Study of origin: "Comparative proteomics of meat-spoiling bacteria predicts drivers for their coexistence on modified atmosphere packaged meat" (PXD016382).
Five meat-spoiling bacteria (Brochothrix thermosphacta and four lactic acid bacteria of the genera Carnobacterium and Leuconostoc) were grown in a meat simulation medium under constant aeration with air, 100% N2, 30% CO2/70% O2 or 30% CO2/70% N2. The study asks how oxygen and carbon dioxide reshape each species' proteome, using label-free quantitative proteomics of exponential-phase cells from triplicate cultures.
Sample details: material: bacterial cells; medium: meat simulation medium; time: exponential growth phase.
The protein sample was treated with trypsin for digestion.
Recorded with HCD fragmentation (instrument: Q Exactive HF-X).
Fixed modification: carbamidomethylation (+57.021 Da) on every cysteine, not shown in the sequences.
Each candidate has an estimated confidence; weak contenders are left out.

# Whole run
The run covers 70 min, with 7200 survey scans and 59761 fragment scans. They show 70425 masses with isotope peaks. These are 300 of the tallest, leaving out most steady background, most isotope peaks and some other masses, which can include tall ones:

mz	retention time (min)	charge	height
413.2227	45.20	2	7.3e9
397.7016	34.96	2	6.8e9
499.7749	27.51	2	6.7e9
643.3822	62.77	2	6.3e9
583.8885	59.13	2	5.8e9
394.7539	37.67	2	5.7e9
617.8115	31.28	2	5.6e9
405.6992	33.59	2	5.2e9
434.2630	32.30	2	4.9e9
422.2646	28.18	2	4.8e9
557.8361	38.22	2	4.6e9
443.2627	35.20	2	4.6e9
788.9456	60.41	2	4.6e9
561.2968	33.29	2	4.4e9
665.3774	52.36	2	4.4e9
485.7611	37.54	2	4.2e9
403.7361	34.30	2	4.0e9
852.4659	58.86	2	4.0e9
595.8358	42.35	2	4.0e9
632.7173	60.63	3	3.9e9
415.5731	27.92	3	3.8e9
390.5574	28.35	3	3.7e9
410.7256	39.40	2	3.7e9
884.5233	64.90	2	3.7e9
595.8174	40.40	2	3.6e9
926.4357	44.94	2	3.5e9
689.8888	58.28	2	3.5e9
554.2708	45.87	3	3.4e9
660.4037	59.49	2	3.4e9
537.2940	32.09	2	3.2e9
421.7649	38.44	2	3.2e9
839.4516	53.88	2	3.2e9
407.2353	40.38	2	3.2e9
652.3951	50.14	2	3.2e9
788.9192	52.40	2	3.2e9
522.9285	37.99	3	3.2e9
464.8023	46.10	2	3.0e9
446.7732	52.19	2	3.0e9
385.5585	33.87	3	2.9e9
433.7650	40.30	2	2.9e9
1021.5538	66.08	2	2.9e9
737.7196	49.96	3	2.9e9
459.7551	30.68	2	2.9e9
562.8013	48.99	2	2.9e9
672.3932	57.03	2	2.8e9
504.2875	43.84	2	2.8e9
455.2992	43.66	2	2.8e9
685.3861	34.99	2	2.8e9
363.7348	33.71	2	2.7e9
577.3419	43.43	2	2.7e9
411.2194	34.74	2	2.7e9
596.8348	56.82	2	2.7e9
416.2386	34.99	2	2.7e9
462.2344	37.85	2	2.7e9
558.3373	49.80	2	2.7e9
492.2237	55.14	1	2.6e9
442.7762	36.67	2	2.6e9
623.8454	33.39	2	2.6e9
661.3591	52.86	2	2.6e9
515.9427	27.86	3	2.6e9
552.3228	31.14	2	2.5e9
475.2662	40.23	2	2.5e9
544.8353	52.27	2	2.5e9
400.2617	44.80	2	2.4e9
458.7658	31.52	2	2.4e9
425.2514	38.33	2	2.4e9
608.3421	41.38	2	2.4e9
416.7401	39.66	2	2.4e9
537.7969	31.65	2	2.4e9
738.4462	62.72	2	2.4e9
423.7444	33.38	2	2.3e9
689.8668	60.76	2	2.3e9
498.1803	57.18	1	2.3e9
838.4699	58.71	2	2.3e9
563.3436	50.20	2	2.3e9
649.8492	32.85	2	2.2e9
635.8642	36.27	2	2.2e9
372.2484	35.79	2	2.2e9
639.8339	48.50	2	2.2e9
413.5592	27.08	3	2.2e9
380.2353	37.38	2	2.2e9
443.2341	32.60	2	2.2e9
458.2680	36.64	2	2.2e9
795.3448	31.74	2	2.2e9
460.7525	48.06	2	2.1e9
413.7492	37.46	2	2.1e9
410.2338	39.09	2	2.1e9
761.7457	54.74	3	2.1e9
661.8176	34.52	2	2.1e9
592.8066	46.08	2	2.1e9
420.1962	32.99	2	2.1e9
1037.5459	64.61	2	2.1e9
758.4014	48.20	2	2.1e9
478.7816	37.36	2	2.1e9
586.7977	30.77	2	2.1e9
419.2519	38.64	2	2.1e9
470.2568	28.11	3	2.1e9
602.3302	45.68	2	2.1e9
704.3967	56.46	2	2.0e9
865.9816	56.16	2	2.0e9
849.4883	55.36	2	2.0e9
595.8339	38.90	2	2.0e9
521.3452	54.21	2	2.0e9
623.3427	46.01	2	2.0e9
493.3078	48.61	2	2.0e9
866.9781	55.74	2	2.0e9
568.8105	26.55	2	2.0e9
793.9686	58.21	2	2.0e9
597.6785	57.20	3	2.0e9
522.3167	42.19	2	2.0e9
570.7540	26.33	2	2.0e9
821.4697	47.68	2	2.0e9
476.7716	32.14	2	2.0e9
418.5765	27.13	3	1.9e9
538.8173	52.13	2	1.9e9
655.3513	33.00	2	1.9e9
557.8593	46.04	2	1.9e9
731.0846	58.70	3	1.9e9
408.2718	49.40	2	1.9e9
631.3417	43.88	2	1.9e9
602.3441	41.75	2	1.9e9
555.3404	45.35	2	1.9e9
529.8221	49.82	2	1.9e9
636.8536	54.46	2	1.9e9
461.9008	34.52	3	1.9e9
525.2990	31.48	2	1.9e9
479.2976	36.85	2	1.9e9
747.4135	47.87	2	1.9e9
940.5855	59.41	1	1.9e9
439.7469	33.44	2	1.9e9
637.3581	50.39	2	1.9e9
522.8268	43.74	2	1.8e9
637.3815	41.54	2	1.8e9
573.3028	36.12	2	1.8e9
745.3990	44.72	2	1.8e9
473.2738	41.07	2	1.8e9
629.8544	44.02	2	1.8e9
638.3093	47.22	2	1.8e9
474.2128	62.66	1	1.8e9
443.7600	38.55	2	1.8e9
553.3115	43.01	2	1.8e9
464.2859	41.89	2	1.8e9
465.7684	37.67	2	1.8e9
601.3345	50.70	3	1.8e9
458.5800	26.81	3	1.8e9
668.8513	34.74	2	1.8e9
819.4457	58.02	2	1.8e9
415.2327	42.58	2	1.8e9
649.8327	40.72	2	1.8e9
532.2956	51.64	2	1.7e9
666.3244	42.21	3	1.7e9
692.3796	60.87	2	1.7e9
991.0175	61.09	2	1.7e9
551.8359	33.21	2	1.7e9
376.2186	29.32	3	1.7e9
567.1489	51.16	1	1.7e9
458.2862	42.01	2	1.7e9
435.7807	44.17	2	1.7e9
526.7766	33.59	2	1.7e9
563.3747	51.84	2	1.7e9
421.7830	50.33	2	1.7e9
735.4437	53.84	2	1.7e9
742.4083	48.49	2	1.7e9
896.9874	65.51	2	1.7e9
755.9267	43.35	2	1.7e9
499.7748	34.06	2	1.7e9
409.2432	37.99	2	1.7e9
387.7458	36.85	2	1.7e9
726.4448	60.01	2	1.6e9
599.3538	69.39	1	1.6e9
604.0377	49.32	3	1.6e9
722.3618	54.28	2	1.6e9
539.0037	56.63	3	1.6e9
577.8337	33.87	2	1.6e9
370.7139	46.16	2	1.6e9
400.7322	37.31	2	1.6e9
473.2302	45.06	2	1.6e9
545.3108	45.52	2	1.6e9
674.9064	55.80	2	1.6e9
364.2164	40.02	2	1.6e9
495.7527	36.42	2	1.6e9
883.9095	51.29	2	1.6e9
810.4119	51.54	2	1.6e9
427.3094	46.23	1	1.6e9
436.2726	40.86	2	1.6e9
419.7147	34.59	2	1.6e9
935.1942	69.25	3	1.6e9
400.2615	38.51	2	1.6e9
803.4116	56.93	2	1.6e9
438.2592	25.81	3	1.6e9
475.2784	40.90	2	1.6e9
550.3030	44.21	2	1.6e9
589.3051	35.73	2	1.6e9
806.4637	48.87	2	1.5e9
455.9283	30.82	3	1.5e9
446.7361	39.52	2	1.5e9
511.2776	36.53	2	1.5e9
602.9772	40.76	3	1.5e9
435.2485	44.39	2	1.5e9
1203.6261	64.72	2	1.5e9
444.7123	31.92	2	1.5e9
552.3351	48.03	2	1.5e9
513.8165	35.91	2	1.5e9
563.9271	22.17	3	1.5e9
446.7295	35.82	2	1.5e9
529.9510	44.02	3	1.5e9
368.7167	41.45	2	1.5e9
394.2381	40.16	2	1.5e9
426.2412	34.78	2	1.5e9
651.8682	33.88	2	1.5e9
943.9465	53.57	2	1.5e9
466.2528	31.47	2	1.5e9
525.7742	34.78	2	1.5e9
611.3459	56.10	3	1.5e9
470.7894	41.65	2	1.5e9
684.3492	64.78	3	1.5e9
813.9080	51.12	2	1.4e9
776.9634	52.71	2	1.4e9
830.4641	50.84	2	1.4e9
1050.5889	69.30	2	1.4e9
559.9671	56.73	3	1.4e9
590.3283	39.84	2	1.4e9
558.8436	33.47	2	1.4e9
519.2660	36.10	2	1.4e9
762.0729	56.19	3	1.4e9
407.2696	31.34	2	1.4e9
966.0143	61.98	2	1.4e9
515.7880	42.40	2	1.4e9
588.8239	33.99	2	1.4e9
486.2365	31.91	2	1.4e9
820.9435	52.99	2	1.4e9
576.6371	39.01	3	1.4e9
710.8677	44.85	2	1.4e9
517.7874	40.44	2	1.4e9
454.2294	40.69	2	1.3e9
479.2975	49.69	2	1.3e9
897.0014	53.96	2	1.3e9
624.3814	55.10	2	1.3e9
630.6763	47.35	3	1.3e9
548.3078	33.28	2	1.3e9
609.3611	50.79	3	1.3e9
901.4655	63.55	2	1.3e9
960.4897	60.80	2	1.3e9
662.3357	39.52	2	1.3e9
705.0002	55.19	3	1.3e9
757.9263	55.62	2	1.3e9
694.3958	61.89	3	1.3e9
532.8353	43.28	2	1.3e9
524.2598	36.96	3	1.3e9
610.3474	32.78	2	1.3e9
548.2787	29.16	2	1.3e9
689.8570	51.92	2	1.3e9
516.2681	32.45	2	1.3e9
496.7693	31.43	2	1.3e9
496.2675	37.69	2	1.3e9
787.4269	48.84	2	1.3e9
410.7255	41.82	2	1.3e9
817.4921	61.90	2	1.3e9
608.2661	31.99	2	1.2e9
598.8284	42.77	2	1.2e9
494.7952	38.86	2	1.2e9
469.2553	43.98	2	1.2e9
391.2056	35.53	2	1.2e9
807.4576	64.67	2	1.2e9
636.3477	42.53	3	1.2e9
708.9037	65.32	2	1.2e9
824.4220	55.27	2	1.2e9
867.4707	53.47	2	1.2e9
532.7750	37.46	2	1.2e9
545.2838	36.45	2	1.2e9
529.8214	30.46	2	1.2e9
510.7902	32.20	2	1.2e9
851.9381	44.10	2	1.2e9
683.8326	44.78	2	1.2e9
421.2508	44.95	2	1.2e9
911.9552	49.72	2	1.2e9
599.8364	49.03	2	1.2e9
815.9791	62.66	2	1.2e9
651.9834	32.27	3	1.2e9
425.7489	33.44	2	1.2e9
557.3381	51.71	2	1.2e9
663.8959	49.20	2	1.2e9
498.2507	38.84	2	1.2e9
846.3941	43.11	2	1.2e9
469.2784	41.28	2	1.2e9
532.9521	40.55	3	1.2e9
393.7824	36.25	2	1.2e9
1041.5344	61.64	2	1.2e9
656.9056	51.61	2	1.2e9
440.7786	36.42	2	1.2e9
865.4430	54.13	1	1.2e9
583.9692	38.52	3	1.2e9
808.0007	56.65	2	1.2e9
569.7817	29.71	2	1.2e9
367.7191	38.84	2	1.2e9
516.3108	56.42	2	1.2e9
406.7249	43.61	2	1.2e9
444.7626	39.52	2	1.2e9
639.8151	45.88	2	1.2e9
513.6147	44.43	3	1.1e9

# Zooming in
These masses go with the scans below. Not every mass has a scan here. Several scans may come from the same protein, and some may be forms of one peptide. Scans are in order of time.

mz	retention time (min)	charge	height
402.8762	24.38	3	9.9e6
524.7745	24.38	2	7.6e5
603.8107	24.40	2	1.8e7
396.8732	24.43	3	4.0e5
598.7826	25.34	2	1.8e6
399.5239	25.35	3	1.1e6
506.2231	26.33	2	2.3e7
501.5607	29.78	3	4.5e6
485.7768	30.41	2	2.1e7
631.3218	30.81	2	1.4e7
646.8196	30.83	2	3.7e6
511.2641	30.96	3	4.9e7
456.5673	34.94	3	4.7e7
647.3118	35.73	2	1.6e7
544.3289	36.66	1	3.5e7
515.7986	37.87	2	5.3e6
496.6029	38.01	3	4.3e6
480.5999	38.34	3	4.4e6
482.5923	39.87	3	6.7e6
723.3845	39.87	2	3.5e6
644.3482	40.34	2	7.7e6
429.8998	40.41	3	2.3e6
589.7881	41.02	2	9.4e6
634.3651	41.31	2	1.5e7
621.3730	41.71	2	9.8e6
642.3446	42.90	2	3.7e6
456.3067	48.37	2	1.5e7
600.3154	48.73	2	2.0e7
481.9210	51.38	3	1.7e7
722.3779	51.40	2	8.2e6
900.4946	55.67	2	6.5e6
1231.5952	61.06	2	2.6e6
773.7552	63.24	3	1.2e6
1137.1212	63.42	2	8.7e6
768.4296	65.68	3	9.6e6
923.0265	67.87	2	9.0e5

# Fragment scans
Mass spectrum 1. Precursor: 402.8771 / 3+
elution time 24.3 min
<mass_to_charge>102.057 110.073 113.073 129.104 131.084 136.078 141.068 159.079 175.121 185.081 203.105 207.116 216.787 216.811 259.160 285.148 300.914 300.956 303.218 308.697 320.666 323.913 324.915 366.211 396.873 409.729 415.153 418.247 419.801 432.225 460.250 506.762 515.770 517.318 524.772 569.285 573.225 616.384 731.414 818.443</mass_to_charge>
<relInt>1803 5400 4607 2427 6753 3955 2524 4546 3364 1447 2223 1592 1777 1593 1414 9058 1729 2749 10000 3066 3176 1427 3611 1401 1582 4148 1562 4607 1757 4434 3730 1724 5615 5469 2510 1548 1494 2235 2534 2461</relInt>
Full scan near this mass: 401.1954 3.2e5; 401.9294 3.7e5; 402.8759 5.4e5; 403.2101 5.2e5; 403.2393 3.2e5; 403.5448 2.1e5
Hits:
  GTETSDVVDKR (confidence 99%)
Assigned peaks: 175.121 [y1], 303.218 [y2], 418.247 [y3], 517.318 [y4], 259.160 [y4++], 616.384 [y5], 308.697 [y5++], 731.414 [y6], 366.211 [y6++], 818.443 [y7], 409.729 [y7++], 460.250 [y8++], 524.772 [y9++], 159.079 [b2], 515.770 [y9-H2O++], 141.068 [b2-H2O], 573.225 [b6-H2O], 131.084 [a2], 396.873 [p-H2O+++], 102.057 [Imm-E]

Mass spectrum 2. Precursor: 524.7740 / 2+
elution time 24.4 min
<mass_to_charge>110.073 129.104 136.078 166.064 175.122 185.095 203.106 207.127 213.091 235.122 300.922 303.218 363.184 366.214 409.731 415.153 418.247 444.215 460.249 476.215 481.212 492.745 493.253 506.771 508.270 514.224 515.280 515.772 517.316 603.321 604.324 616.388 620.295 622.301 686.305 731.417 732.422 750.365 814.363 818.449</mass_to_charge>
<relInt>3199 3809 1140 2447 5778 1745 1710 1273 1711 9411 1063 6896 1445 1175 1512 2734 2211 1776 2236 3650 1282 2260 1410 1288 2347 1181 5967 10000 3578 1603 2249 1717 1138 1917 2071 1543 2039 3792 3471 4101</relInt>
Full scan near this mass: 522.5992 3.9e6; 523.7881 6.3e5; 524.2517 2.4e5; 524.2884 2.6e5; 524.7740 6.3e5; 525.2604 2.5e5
Relative to scan 1, the neutral mass is about 158.08 Da lighter. The two peak together, so the shorter may have broken off the longer in the ion source. Recurring here: that scan's y3, y4, y5, y6, y6++, y7, y7++ and y8++.
Hits:
  ETSDVVDKR (confidence 99%)
Assigned peaks: 175.122 [y1], 303.218 [y2], 418.247 [y3], 517.316 [y4], 616.388 [y5], 731.417 [y6], 366.214 [y6++], 818.449 [y7], 409.731 [y7++], 460.249 [y8++], 213.091 [b2-H2O], 415.153 [b4-H2O], 514.224 [b5-H2O], 203.106 [a2], 515.772 [p-H2O++]

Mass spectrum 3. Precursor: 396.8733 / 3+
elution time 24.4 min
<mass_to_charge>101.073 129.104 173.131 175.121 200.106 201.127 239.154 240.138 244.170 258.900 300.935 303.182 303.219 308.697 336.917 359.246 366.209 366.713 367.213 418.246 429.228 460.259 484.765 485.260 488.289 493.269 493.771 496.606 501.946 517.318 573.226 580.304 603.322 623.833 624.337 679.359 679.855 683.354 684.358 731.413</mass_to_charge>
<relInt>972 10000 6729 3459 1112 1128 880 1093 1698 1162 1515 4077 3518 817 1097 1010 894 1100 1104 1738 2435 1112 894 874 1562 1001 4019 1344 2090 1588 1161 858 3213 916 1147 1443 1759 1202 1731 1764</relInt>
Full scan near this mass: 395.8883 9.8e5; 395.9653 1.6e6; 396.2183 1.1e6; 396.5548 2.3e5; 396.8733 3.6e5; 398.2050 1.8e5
Hits:
  GTE(-h2o)TSDVVDKR (confidence 40%)
  GT(-h2o)ETSDVVDKR (confidence 30%)
  GTET(-h2o)SDVVDKR (confidence 10%)
  GTETS(-h2o)DVVDKR (confidence 10%)
The peaks do not settle the modification site.
Assigned peaks under the best match: 175.121 [y1], 303.219 [y2], 418.246 [y3], 517.318 [y4], 308.697 [y5++], 731.413 [y6], 366.209 [y6++], 460.259 [y8++], 573.226 [b6]

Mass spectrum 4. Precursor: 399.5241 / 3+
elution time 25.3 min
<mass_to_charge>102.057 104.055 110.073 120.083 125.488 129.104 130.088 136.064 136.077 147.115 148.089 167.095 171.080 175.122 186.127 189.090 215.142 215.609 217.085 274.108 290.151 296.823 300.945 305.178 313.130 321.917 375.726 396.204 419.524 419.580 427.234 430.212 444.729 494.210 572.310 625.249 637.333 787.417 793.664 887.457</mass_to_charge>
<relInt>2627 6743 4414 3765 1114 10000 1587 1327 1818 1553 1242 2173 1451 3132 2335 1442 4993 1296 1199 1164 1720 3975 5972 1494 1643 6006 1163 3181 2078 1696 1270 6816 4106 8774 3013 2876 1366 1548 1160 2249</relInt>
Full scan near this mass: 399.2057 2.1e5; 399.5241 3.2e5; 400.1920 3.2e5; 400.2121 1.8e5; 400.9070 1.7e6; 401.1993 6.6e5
Hits:
  GKIGSEMGM(ox)DR (confidence 98%)
Assigned peaks: 175.122 [y1], 290.151 [y2], 494.210 [y4], 625.249 [y5], 313.130 [y5++], 186.127 [b2], 572.310 [b6], 430.212 [y4-CH4SO], 274.108 [int(GSE)], 102.057 [Imm-E], 104.055 [Imm-M]

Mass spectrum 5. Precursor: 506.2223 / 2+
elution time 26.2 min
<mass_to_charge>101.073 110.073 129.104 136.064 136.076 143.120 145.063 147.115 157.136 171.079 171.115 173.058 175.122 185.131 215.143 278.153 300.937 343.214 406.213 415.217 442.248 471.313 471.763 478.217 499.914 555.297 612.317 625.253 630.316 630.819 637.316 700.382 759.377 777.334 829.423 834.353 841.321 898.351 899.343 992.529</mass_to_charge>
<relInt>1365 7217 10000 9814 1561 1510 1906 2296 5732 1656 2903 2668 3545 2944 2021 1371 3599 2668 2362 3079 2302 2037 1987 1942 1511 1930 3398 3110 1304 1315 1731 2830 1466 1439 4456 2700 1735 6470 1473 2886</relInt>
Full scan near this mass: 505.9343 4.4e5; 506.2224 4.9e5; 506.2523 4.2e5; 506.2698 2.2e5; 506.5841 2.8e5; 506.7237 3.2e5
Hits:
  IGSEM(ox)GMDR (confidence 98%)
Assigned peaks: 175.122 [y1], 478.217 [y4], 625.253 [y5], 841.321 [y7], 898.351 [y8], 171.115 [b2], 777.334 [y7-CH4SO], 834.353 [y8-CH4SO], 143.120 [a2]

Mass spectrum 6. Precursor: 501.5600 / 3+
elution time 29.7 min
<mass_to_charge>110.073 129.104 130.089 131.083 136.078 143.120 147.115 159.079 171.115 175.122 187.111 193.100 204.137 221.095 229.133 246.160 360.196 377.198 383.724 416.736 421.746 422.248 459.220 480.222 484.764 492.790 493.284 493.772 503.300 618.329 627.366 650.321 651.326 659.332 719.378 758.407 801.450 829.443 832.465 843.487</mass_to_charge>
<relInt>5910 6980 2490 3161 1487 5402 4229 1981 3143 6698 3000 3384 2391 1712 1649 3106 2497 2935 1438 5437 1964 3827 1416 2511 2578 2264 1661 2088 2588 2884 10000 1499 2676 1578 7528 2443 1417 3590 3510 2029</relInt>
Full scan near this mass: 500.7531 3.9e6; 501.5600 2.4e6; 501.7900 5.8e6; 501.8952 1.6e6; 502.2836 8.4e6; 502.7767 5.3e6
Hits:
  M(ox)ETAHHEIEMMK (confidence 70%)
  METAHHEIEM(ox)MK (confidence 10%)
  METAHHEIEMM(ox)K (confidence 5%)
The peaks do not settle the modification site.
Assigned peaks under the best match: 147.115 [y1], 651.326 [y5], 459.220 [y7++], 130.089 [y1-NH3], 480.222 [p-CH4SO+++], 110.073 [Imm-H]

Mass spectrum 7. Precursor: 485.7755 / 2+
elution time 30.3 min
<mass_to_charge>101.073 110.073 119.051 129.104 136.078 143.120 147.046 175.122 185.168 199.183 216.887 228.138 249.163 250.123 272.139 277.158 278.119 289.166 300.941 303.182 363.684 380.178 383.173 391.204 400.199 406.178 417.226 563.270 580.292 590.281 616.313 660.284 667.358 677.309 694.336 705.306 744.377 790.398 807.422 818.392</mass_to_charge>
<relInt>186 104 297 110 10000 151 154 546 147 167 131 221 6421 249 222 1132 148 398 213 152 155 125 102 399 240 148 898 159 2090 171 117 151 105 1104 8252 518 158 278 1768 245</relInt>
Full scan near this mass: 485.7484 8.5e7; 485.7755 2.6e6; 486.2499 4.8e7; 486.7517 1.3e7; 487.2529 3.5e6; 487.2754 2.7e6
Hits:
  LLQASPADR (confidence 90%)
Assigned peaks: 175.122 [y1], 616.313 [y6], 744.377 [y7], 272.139 [y2-H2O], 363.684 [y7-H2O++], 199.183 [a2]

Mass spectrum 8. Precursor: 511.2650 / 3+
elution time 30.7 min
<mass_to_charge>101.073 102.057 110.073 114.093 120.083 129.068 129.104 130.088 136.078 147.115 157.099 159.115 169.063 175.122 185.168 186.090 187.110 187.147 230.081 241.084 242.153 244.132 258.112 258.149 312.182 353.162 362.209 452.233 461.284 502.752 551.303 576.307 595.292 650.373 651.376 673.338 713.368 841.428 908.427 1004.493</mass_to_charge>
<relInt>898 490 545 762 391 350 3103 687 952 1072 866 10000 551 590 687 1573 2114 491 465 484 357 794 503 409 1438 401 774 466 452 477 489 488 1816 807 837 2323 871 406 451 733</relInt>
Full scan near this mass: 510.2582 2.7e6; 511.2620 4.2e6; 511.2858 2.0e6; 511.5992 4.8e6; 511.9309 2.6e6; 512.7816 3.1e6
Hits:
  SVGVGQYQHDVSQK (confidence 99%)
Assigned peaks: 147.115 [y1], 362.209 [y3], 461.284 [y4], 576.307 [y5], 713.368 [y6], 841.428 [y7], 1004.493 [y8], 502.752 [y8++], 595.292 [y10++], 673.338 [y12++], 187.110 [b2], 244.132 [b3], 129.104 [y1-H2O], 130.088 [y1-NH3], 258.149 [y2-NH3], 159.115 [a2], 157.099 [int(VG)], 186.090 [int(GQ)], 101.073 [Imm-Q], 110.073 [Imm-H], 136.078 [Imm-Y]

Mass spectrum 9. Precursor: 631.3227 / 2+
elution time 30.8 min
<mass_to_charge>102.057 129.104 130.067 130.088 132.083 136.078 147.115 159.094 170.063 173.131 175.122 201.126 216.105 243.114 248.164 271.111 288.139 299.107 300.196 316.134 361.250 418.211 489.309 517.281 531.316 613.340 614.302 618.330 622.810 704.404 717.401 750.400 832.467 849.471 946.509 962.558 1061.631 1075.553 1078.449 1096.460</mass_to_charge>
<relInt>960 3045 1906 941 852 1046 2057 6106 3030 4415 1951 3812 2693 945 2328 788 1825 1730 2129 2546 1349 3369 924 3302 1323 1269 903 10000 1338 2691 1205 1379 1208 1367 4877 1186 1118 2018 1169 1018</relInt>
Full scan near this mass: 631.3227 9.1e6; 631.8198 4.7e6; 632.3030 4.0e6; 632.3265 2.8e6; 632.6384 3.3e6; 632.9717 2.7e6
Hits:
  WENQSQQLTK (confidence 99%)
Assigned peaks: 147.115 [y1], 248.164 [y2], 361.250 [y3], 489.309 [y4], 704.404 [y6], 832.467 [y7], 946.509 [y8], 1075.553 [y9], 316.134 [b2], 129.104 [y1-H2O], 130.088 [y1-NH3], 288.139 [a2], 622.810 [p-NH3++], 102.057 [Imm-E], 159.094 [Imm-W]

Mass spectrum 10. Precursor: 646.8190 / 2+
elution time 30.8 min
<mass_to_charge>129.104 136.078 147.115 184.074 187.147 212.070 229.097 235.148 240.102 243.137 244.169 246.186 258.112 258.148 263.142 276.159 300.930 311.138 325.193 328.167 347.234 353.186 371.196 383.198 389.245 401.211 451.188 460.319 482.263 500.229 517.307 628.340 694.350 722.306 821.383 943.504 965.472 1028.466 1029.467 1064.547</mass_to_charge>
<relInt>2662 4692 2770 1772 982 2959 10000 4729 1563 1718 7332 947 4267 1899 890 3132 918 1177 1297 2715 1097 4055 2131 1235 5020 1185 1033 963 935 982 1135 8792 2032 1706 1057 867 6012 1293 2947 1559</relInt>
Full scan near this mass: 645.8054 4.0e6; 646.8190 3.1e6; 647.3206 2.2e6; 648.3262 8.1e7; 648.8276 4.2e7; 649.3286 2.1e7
Hits:
  NNVDGVYTADPK (confidence 90%)
Assigned peaks: 147.115 [y1], 244.169 [y2], 694.350 [y6], 965.472 [y9], 1064.547 [y10], 229.097 [b2], 328.167 [b3], 129.104 [y1-H2O], 212.070 [b2-NH3], 311.138 [b3-NH3], 371.196 [int(VDGV)], 451.188 [int(YTAD)], 136.078 [Imm-Y]

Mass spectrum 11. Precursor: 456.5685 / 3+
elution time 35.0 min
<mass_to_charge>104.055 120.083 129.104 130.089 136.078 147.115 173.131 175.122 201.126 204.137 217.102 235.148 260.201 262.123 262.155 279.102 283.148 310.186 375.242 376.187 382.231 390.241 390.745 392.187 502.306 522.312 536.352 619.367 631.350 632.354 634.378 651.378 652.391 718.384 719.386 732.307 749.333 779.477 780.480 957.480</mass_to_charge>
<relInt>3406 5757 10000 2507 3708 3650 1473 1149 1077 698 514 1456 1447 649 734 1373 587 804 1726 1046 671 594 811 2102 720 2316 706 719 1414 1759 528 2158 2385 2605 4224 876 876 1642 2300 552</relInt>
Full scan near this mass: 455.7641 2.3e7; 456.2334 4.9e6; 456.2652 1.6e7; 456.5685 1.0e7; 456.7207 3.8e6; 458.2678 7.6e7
Hits:
  YREENGPFLSR (confidence 99%)
Assigned peaks: 175.122 [y1], 262.155 [y2], 375.242 [y3], 522.312 [y4], 619.367 [y5], 310.186 [y5++], 749.333 [b6], 732.307 [b6-NH3], 120.083 [Imm-F], 136.078 [Imm-Y]

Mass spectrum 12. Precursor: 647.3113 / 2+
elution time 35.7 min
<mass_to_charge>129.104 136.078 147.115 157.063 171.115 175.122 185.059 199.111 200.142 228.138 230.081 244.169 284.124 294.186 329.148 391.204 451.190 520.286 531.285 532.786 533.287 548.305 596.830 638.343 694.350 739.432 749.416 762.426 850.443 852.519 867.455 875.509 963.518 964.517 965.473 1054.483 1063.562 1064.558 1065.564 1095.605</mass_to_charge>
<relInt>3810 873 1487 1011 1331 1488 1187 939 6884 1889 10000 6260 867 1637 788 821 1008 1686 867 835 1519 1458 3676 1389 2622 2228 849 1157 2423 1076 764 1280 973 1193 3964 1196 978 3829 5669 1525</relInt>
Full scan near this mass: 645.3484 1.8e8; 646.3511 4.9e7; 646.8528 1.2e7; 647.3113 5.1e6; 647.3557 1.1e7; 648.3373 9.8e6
Compared with scan 10, the neutral mass is about 0.98 Da heavier. Recurring here: scan 10's y1, y2, y6 and y9. Shifted by that mass: scan 10's b2 to 230.081, b3 to 329.148.
Hits:
  NN(deam)VDGVYTADPK (confidence 65%)
  N(deam)NVDGVYTADPK (confidence 35%)
The peaks do not settle the modification site.
Assigned peaks under the best match: 147.115 [y1], 244.169 [y2], 531.285 [y5], 694.350 [y6], 850.443 [y8], 965.473 [y9], 230.081 [b2], 329.148 [b3], 129.104 [y1-H2O], 451.190 [int(YTAD)], 136.078 [Imm-Y]

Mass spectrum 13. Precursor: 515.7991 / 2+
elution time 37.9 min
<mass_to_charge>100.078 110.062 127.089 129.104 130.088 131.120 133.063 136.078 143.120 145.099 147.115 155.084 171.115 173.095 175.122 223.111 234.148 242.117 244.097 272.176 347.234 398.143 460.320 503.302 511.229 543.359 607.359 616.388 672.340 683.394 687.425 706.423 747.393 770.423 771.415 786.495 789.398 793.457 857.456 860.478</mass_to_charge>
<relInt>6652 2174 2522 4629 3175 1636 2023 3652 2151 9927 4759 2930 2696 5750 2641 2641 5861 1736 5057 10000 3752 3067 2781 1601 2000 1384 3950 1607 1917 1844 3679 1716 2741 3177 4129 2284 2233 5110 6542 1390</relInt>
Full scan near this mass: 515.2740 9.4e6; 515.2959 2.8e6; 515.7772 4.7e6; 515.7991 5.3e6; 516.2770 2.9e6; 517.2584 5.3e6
Hits:
  VALSM(ox)IQPR (confidence 80%)
  DQVAITAGVR via the M+1 peak (confidence 5%)
Another sequence also explains some of the peaks.
Assigned peaks under the best match: 175.122 [y1], 272.176 [y2], 747.393 [y6], 860.478 [y7], 171.115 [b2], 683.394 [y6-CH4SO], 143.120 [a2]
Likely interfering peptide: ATSYM(ox)ILSK (2+, m/z 515.28): 147.115 [y1], 173.095 [b2], 234.148 [y2], 347.234 [y3], 460.320 [y4], 607.359 [y5], 770.423 [y6], 857.456 [y7]

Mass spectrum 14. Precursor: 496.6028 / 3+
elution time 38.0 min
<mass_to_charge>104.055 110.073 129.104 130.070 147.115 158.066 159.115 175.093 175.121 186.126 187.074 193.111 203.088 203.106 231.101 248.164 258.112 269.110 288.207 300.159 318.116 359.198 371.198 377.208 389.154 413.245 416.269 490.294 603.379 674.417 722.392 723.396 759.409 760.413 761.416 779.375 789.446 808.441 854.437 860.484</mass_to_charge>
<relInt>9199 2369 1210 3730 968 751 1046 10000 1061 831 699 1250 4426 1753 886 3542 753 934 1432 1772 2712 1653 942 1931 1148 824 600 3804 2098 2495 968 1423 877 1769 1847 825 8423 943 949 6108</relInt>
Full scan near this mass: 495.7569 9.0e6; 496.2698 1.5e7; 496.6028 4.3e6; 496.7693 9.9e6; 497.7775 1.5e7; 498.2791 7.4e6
Hits:
  KEATGELDEVQIR (confidence 90%)
Assigned peaks: 175.121 [y1], 288.207 [y2], 416.269 [y3], 759.409 [y6], 371.198 [y6-H2O++]

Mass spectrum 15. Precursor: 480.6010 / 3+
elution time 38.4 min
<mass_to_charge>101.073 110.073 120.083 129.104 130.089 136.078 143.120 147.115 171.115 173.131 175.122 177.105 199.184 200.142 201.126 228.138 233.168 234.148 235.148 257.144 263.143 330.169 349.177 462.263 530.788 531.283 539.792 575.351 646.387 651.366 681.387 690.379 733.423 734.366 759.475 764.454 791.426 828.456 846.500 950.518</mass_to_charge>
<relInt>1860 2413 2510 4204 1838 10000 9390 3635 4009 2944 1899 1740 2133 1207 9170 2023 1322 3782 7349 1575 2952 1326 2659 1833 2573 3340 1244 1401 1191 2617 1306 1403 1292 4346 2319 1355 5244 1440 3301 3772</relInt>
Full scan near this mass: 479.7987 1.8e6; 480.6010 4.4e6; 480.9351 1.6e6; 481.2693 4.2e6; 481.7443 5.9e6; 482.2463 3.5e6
Hits:
  VYVQGEISNFKR (confidence 99%)
Assigned peaks: 175.122 [y1], 651.366 [y5], 764.454 [y6], 950.518 [y8], 539.792 [y9++], 263.143 [b2], 530.788 [y9-H2O++], 531.283 [y9-NH3++], 235.148 [a2], 330.169 [int(EIS)], 101.073 [Imm-Q], 120.083 [Imm-F], 136.078 [Imm-Y]

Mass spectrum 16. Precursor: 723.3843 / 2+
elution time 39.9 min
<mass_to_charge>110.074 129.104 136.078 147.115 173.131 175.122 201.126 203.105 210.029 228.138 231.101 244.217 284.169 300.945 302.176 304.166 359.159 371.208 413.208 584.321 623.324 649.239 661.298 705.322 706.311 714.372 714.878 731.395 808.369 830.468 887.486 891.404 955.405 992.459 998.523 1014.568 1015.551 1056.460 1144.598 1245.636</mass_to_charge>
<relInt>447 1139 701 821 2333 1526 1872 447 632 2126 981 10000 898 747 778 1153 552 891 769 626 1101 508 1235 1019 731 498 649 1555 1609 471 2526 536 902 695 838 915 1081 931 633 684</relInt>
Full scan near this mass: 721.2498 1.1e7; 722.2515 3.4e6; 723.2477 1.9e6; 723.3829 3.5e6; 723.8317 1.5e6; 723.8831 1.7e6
Hits:
  SLTEQGVFNVSHK (confidence 99%)
Assigned peaks: 147.115 [y1], 371.208 [y3], 584.321 [y5], 731.395 [y6], 830.468 [y7], 887.486 [y8], 1015.551 [y9], 1144.598 [y10], 1245.636 [y11], 623.324 [y11++], 201.126 [b2], 302.176 [b3], 129.104 [y1-H2O], 998.523 [y9-NH3], 413.208 [b4-H2O], 173.131 [a2], 714.372 [p-H2O++], 714.878 [p-NH3++], 359.159 [int(TEQ)], 110.074 [Imm-H]

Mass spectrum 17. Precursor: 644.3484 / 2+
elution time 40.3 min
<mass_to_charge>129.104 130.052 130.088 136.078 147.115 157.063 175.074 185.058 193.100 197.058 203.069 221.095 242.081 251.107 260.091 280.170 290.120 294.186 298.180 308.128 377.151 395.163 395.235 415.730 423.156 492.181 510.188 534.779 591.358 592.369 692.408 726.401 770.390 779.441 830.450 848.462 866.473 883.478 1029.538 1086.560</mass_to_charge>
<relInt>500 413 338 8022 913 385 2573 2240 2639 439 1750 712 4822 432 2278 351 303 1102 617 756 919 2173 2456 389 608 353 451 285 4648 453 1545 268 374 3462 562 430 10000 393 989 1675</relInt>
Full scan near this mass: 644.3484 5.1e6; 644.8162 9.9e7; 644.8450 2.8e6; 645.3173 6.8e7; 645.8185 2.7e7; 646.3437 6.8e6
Hits:
  GFSLIETQQHK (confidence 70%)
Assigned peaks: 147.115 [y1], 770.390 [y6], 883.478 [y7], 130.088 [y1-NH3]

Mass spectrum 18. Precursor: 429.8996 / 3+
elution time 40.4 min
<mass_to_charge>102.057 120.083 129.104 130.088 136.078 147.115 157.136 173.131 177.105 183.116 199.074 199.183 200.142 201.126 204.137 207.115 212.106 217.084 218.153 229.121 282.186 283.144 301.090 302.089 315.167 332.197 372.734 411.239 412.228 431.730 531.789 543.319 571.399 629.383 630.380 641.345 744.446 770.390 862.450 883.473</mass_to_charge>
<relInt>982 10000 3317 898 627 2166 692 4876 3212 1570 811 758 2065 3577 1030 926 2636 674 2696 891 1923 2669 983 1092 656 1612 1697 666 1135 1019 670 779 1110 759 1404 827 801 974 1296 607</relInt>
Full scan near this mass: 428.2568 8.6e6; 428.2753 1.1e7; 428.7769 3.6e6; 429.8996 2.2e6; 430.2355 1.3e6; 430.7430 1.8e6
Hits:
  GFSLIETQQHK (confidence 99%)
Assigned peaks: 147.115 [y1], 641.345 [y5], 770.390 [y6], 883.473 [y7], 129.104 [y1-H2O], 130.088 [y1-NH3], 177.105 [a2], 102.057 [Imm-E], 120.083 [Imm-F]

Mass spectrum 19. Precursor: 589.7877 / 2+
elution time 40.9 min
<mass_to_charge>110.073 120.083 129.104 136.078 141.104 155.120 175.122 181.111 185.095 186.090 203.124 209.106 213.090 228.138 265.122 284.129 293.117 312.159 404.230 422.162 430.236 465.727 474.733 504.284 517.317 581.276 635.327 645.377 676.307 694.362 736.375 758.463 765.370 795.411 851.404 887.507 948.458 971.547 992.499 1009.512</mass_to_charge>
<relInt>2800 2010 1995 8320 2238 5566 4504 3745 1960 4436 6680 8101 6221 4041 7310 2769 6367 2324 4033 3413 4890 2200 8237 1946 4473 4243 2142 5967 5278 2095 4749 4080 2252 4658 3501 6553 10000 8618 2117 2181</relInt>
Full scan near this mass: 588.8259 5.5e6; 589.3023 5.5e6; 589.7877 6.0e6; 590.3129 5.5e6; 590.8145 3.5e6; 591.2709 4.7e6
Hits:
  INFQPEDGMK (confidence 60%)
Assigned peaks: 676.307 [y6], 228.138 [b2], 581.276 [p-NH3++], 120.083 [Imm-F]

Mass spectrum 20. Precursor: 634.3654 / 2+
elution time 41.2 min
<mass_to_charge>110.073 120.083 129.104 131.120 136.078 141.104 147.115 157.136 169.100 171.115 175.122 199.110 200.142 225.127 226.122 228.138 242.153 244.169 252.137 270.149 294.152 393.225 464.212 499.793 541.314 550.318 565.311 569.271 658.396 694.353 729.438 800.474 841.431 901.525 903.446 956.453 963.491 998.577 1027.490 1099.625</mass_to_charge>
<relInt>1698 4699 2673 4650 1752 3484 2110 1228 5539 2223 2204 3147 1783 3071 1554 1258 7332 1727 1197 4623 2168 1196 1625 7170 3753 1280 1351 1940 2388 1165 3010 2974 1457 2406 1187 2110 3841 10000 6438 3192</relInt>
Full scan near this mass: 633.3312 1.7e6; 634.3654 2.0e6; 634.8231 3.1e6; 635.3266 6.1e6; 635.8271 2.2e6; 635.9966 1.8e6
Hits:
  APTPTAAAEIAVR (confidence 99%)
Assigned peaks: 175.122 [y1], 658.396 [y6], 729.438 [y7], 800.474 [y8], 901.525 [y9], 998.577 [y10], 499.793 [y10++], 1099.625 [y11], 550.318 [y11++], 169.100 [b2], 270.149 [b3], 541.314 [y11-H2O++], 252.137 [b3-H2O], 141.104 [a2], 242.153 [a3], 171.115 [int(AV)], 199.110 [int(PT)]
Likely interfering peptide: LQADFETAVM(ox)K (2+, m/z 634.82): 147.115 [y1], 294.152 [y2], 393.225 [y3], 565.311 [y5], 694.353 [y6], 956.453 [y8], 1027.490 [y9]

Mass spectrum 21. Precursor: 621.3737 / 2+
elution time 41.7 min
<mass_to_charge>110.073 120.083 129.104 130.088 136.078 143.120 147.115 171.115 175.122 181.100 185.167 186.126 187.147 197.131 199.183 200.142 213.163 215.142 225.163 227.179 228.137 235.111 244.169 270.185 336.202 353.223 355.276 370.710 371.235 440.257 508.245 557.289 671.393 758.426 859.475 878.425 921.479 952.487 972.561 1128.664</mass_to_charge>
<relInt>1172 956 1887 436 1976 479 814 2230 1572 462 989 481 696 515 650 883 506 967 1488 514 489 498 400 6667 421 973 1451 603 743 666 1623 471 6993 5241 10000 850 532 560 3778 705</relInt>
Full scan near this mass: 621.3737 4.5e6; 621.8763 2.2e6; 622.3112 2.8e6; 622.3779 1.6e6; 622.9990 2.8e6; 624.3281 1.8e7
Hits:
  IGVITSPTGAAVR (confidence 99%)
Assigned peaks: 175.122 [y1], 671.393 [y7], 336.202 [y7++], 758.426 [y8], 859.475 [y9], 972.561 [y10], 1128.664 [y12], 171.115 [b2], 270.185 [b3], 370.710 [y8-H2O++], 143.120 [a2], 185.167 [int(VI-CO)], 187.147 [int(IT-CO)], 197.131 [int(IT-H2O)], 213.163 [int(VI)], 215.142 [int(IT)], 371.235 [int(GVIT)]

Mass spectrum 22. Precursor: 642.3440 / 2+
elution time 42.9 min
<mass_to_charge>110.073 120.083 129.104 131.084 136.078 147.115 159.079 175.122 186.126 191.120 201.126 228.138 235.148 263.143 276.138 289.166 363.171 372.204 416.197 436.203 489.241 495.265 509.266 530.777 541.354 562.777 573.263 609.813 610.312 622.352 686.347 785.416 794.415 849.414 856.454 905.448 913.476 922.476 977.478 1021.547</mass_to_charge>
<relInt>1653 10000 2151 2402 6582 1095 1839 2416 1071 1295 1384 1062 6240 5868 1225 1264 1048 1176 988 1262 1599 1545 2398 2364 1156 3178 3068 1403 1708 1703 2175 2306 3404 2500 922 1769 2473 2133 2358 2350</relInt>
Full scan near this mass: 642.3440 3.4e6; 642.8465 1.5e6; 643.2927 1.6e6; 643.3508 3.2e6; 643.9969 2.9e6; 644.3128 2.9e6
Against scan 15, this peptide measures about 156.11 Da lighter. Recurring here: that scan's b2. Shifted by that mass: that scan's y5 to 495.265 (y4 here), y8 to 794.415 (y7 here).
Hits:
  VYVQGEISNFK (confidence 99%)
Assigned peaks: 147.115 [y1], 495.265 [y4], 794.415 [y7], 922.476 [y8], 1021.547 [y9], 263.143 [b2], 129.104 [y1-H2O], 905.448 [y8-NH3], 235.148 [a2], 201.126 [int(IS)], 228.138 [int(VQ)], 120.083 [Imm-F], 136.078 [Imm-Y]

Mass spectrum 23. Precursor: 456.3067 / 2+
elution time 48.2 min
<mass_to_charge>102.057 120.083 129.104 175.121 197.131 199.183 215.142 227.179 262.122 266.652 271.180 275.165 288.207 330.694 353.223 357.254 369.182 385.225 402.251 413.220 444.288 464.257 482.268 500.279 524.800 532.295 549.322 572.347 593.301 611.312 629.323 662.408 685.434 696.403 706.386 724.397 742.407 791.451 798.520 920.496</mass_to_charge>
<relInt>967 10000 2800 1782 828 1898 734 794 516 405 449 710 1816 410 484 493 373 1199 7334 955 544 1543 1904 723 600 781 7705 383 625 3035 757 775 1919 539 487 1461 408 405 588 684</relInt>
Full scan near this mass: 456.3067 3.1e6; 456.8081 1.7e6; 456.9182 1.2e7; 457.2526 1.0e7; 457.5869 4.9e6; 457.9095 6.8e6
Hits:
  LLLQSPLK (confidence 90%)
Assigned peaks: 357.254 [y3], 444.288 [y4], 572.347 [y5], 685.434 [y6], 798.520 [y7], 227.179 [b2], 129.104 [y1-H2O], 199.183 [a2]

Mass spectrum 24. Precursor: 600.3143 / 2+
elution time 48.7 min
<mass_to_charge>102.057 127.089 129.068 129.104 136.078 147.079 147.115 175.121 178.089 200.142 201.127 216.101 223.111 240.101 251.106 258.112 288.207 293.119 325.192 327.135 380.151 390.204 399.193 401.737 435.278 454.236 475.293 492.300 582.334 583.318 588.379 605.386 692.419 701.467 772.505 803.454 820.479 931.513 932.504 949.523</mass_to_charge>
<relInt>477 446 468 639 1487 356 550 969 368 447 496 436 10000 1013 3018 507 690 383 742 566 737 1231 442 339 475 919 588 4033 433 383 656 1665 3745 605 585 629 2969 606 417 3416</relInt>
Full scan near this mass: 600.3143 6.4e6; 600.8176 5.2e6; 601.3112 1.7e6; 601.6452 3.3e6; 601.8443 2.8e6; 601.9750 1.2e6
Hits:
  SYEQSIGFLR (confidence 99%)
Assigned peaks: 175.121 [y1], 288.207 [y2], 435.278 [y3], 492.300 [y4], 605.386 [y5], 692.419 [y6], 820.479 [y7], 949.523 [y8], 251.106 [b2], 380.151 [b3], 803.454 [y7-NH3], 401.737 [y7-H2O++], 931.513 [y8-H2O], 932.504 [y8-NH3], 223.111 [a2], 201.127 [int(SI)], 216.101 [int(QS)], 240.101 [int(EQ-H2O)], 258.112 [int(EQ)], 293.119 [int(YE)], 102.057 [Imm-E], 136.078 [Imm-Y]

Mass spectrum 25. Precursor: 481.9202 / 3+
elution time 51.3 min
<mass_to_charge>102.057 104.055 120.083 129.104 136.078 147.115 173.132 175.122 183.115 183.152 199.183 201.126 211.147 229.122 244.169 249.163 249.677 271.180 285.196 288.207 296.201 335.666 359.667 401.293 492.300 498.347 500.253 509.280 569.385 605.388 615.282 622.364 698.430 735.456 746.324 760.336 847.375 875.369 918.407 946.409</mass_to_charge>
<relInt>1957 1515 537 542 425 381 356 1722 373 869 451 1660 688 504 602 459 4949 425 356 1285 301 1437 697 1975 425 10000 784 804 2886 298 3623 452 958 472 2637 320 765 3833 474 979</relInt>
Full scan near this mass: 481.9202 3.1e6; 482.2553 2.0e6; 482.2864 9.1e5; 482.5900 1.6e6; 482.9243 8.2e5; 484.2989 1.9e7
Hits:
  DLRDDMEAPLLR (confidence 99%)
Assigned peaks: 175.122 [y1], 288.207 [y2], 401.293 [y3], 498.347 [y4], 249.677 [y4++], 569.385 [y5], 285.196 [y5++], 698.430 [y6], 229.122 [b2], 500.253 [b4], 615.282 [b5], 746.324 [b6], 875.369 [b7], 946.409 [b8], 271.180 [y2-NH3], 201.126 [a2], 847.375 [a7], 918.407 [a8], 183.152 [int(PL-CO)], 211.147 [int(PL)], 102.057 [Imm-E], 104.055 [Imm-M]

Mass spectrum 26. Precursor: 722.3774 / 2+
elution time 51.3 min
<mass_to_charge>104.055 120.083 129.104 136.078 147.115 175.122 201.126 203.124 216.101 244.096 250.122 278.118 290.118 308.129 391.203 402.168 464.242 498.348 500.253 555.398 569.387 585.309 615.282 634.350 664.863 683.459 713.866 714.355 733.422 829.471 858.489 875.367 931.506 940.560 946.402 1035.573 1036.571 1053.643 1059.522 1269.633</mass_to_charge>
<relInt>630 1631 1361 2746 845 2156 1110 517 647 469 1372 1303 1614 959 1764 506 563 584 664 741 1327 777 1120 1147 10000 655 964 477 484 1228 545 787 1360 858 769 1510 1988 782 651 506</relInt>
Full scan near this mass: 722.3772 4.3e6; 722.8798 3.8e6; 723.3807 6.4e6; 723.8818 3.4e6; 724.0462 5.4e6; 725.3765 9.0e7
Same neutral mass as scan 25, at another charge and at about the same time. The peaks in common include scan 25's b4, b5, b7, b8, y1, y4 and y5.
Hits:
  DLRDDMEAPLLR (confidence 99%)
Assigned peaks: 175.122 [y1], 498.348 [y4], 569.387 [y5], 829.471 [y7], 1059.522 [y9], 664.863 [y11++], 500.253 [b4], 615.282 [b5], 875.367 [b7], 946.402 [b8], 1269.633 [b11], 464.242 [y8-NH3++], 201.126 [a2], 713.866 [p-NH3++], 104.055 [Imm-M]

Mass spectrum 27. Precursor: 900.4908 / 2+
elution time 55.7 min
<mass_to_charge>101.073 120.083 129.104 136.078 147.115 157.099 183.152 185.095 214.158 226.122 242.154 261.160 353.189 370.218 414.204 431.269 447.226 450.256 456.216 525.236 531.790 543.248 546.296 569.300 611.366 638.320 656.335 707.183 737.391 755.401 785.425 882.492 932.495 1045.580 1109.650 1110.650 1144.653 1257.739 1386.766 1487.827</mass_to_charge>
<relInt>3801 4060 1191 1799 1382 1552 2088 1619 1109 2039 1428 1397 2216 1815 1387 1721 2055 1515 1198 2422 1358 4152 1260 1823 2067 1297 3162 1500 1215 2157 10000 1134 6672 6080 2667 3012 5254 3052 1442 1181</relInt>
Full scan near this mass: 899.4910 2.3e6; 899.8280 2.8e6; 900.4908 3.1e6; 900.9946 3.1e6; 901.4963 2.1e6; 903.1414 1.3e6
Hits:
  SPQTEIVLFPAAVQGDK (confidence 99%)
Assigned peaks: 147.115 [y1], 447.226 [y4], 546.296 [y5], 785.425 [y8], 932.495 [y9], 1045.580 [y10], 1144.653 [y11], 1257.739 [y12], 1386.766 [y13], 1487.827 [y14], 185.095 [b2], 414.204 [b4], 543.248 [b5], 656.335 [b6], 755.401 [b7], 129.104 [y1-H2O], 525.236 [b5-H2O], 638.320 [b6-H2O], 737.391 [b7-H2O], 157.099 [a2], 226.122 [int(PQ)], 242.154 [int(AAV)], 456.216 [int(PQTE)], 569.300 [int(PQTEI)], 101.073 [Imm-Q], 120.083 [Imm-F]

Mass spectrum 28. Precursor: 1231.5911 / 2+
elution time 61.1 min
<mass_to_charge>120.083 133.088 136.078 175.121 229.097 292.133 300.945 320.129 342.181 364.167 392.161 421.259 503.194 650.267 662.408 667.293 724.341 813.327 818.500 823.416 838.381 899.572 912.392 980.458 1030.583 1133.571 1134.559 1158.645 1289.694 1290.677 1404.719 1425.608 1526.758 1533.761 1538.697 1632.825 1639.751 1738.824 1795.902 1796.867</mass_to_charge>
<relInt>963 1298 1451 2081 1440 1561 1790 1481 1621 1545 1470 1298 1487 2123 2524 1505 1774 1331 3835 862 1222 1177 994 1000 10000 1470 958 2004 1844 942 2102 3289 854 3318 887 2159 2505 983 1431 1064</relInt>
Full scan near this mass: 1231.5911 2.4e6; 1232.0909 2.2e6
Hits:
  GGNYQFYVEDMQPDGVGALFVR (confidence 99%)
Assigned peaks: 175.121 [y1], 421.259 [y3], 662.408 [y6], 818.500 [y8], 1030.583 [y10], 1158.645 [y11], 1289.694 [y12], 1404.719 [y13], 1533.761 [y14], 1632.825 [y15], 1795.902 [y16], 229.097 [b3], 392.161 [b4], 667.293 [b6], 503.194 [b5-NH3], 650.267 [b6-NH3], 813.327 [b7-NH3], 912.392 [b8-NH3], 364.167 [a4], 292.133 [int(YQ)], 120.083 [Imm-F], 136.078 [Imm-Y]

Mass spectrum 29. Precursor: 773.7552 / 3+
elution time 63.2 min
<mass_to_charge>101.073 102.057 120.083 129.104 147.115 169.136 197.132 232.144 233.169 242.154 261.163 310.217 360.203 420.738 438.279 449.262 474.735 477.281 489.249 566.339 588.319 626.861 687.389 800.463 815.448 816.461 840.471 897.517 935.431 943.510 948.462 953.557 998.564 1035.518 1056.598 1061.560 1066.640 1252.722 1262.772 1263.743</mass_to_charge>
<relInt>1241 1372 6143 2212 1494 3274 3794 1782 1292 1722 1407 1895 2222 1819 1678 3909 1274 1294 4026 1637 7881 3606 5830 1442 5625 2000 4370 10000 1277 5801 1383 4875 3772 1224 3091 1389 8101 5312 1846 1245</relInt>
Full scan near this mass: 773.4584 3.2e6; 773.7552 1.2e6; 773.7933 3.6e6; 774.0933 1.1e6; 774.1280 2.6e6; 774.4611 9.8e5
Hits:
  EKM(ox)PEAVFIFLTPPNLSELK (confidence 90%)
Assigned peaks: 147.115 [y1], 800.463 [y7], 897.517 [y8], 449.262 [y8++], 998.564 [y9], 948.462 [b8], 474.735 [b8++], 129.104 [y1-H2O], 102.057 [a1], 120.083 [Imm-F]
Likely interfering peptide: KINNIQEILPVLQQVVEQGR (3+, m/z 773.46): 232.144 [y2], 360.203 [y3], 489.249 [y4], 588.319 [y5], 687.389 [y6], 815.448 [y7], 840.471 [b7], 943.510 [y8], 953.557 [b8], 1056.598 [y9], 1066.640 [b9], 1252.722 [y11], 1262.772 [b11]

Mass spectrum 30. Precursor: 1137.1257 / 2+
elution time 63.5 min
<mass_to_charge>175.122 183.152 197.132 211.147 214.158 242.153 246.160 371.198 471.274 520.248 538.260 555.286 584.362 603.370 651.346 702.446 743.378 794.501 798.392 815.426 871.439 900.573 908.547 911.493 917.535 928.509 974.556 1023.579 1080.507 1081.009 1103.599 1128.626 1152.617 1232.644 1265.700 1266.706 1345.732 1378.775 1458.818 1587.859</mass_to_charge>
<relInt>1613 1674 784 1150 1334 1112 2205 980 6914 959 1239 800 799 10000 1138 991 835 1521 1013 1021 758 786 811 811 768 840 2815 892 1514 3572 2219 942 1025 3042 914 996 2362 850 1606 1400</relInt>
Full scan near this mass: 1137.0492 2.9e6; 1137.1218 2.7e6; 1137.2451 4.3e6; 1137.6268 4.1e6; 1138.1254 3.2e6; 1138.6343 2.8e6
Hits:
  QIETTLELLEEGNTVPFIAR (confidence 99%)
Assigned peaks: 175.122 [y1], 246.160 [y2], 603.370 [y5], 702.446 [y6], 917.535 [y8], 974.556 [y9], 1103.599 [y10], 1232.644 [y11], 1345.732 [y12], 1458.818 [y13], 1587.859 [y14], 242.153 [b2], 371.198 [b3], 815.426 [b7], 928.509 [b8], 555.286 [b5-H2O], 798.392 [b7-NH3], 911.493 [b8-NH3], 1023.579 [b9-H2O], 214.158 [a2], 197.132 [int(VP)]

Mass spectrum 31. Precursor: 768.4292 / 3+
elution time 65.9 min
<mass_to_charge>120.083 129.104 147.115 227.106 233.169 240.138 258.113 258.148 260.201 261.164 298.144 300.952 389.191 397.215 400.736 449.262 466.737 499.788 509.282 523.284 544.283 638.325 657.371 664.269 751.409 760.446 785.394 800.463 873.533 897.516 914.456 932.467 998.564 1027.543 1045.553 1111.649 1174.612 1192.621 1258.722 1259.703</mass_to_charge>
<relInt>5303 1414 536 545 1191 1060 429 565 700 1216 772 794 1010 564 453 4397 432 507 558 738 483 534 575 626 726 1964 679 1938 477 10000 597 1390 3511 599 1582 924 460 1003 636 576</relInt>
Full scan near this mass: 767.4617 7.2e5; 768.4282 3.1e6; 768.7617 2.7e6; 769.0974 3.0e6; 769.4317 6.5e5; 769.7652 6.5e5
Relative to scan 29, this peptide measures about 15.98 Da lighter. Recurring here: scan 29's y1, y7, y8, y8++ and y9. Moved by the same mass, divided by the ion's charge: scan 29's b8 to 932.467, b8++ to 466.737.
Hits:
  EKMPEAVFIFLTPPNLSELK (confidence 99%)
Assigned peaks: 147.115 [y1], 260.201 [y2], 800.463 [y7], 400.736 [y7++], 897.516 [y8], 449.262 [y8++], 998.564 [y9], 499.788 [y9++], 1111.649 [y10], 1258.722 [y11], 258.148 [b2], 389.191 [b3], 785.394 [b7], 932.467 [b8], 466.737 [b8++], 1045.553 [b9], 523.284 [b9++], 1192.621 [b10], 129.104 [y1-H2O], 240.138 [b2-H2O], 914.456 [b8-H2O], 1027.543 [b9-H2O], 1174.612 [b10-H2O], 227.106 [int(PE)], 233.169 [int(FI-CO)], 261.164 [int(FI)], 298.144 [int(PEA)], 397.215 [int(PEAV)], 509.282 [int(PPNLS)], 544.283 [int(PEAVF)], 638.325 [int(PPNLSE)], 657.371 [int(PEAVFI)], 120.083 [Imm-F]

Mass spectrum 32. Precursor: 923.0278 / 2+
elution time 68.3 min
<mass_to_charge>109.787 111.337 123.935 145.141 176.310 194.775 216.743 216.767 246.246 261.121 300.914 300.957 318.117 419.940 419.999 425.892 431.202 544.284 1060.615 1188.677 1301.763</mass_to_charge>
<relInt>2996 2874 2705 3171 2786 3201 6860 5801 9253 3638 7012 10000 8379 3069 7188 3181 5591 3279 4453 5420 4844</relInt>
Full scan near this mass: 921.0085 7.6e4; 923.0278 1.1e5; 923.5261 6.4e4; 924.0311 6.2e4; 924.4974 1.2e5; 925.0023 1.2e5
Hits:
  MDAIIIQQLTSELTLR (confidence 90%)
Assigned peaks: 1060.615 [y9], 1188.677 [y10], 1301.763 [y11], 318.117 [b3], 431.202 [b4], 544.284 [b5]

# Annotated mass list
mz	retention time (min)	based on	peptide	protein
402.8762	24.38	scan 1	GTETSDVVDKR	gmk
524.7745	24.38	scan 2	ETSDVVDKR	gmk
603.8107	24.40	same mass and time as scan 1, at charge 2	GTETSDVVDKR	gmk
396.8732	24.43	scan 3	GTE(-h2o)TSDVVDKR (site uncertain)	gmk
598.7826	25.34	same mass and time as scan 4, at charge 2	GKIGSEMGM(ox)DR	pyrH
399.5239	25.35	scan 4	GKIGSEMGM(ox)DR	pyrH
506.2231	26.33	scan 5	IGSEM(ox)GMDR	pyrH
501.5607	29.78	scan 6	M(ox)ETAHHEIEMMK (site uncertain)	gmk
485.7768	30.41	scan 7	LLQASPADR	xseA
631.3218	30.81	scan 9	WENQSQQLTK	xseA
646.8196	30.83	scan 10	NNVDGVYTADPK	pyrH
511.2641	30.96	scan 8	SVGVGQYQHDVSQK	tex
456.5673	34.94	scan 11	YREENGPFLSR	tex
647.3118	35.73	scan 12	NN(deam)VDGVYTADPK (site uncertain)	pyrH
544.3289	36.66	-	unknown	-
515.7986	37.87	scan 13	VALSM(ox)IQPR (uncertain)	tex, if the peptide is right
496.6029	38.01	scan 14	KEATGELDEVQIR	tex
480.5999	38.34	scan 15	VYVQGEISNFKR	xseA
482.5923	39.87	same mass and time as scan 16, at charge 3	SLTEQGVFNVSHK	xseA
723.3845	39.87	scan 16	SLTEQGVFNVSHK	xseA
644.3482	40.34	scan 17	GFSLIETQQHK (uncertain)	xseA, if the peptide is right
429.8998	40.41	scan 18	GFSLIETQQHK	xseA
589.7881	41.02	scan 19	INFQPEDGMK (uncertain)	xseA, if the peptide is right
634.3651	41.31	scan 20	APTPTAAAEIAVR	xseA
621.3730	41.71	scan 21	IGVITSPTGAAVR	xseA
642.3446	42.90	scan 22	VYVQGEISNFK	xseA
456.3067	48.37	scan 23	LLLQSPLK	tex
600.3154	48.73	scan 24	SYEQSIGFLR	tex
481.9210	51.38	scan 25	DLRDDMEAPLLR	tex
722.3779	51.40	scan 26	DLRDDMEAPLLR	tex
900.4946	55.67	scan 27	SPQTEIVLFPAAVQGDK	xseA
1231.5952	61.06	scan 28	GGNYQFYVEDMQPDGVGALFVR	xseA
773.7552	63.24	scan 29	EKM(ox)PEAVFIFLTPPNLSELK	gmk
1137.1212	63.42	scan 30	QIETTLELLEEGNTVPFIAR	tex
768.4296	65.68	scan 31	EKMPEAVFIFLTPPNLSELK	gmk
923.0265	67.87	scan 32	MDAIIIQQLTSELTLR	tex

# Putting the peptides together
- Scans 1, 2, 3, 6, 29 and 31: 4 peptides of Guanylate kinase (gmk, A0A1D2LYA5). These scans cover residues 113-132 and 139-161 of its 206 residues.
- Scans 4, 5, 10 and 12: 3 peptides of Uridylate kinase (pyrH, A0A1D2LKR8). These scans cover residues 60-70 and 163-174 of its 241 residues.
- Scans 7, 9, 15, 16, 18, 20, 21, 22, 27 and 28: 10 peptides of Exodeoxyribonuclease 7 large subunit (xseA, A0A291KHF5). These scans cover residues 33-44, 95-116, 123-135, 145-157, 167-183, 257-269, 352-360, 368-377 and 409-419 of its 455 residues. Scans 17 and 19 may belong here too.
- Scans 8, 11, 14, 23, 24, 25, 26, 30 and 32: 8 peptides of RNA helicase transcriptional accessory protein (tex, A0A1D2LP95). These scans cover residues 1-16, 19-38, 41-53, 309-316, 456-469, 515-525, 538-547 and 623-634 of its 721 residues. Scan 13 may belong here too.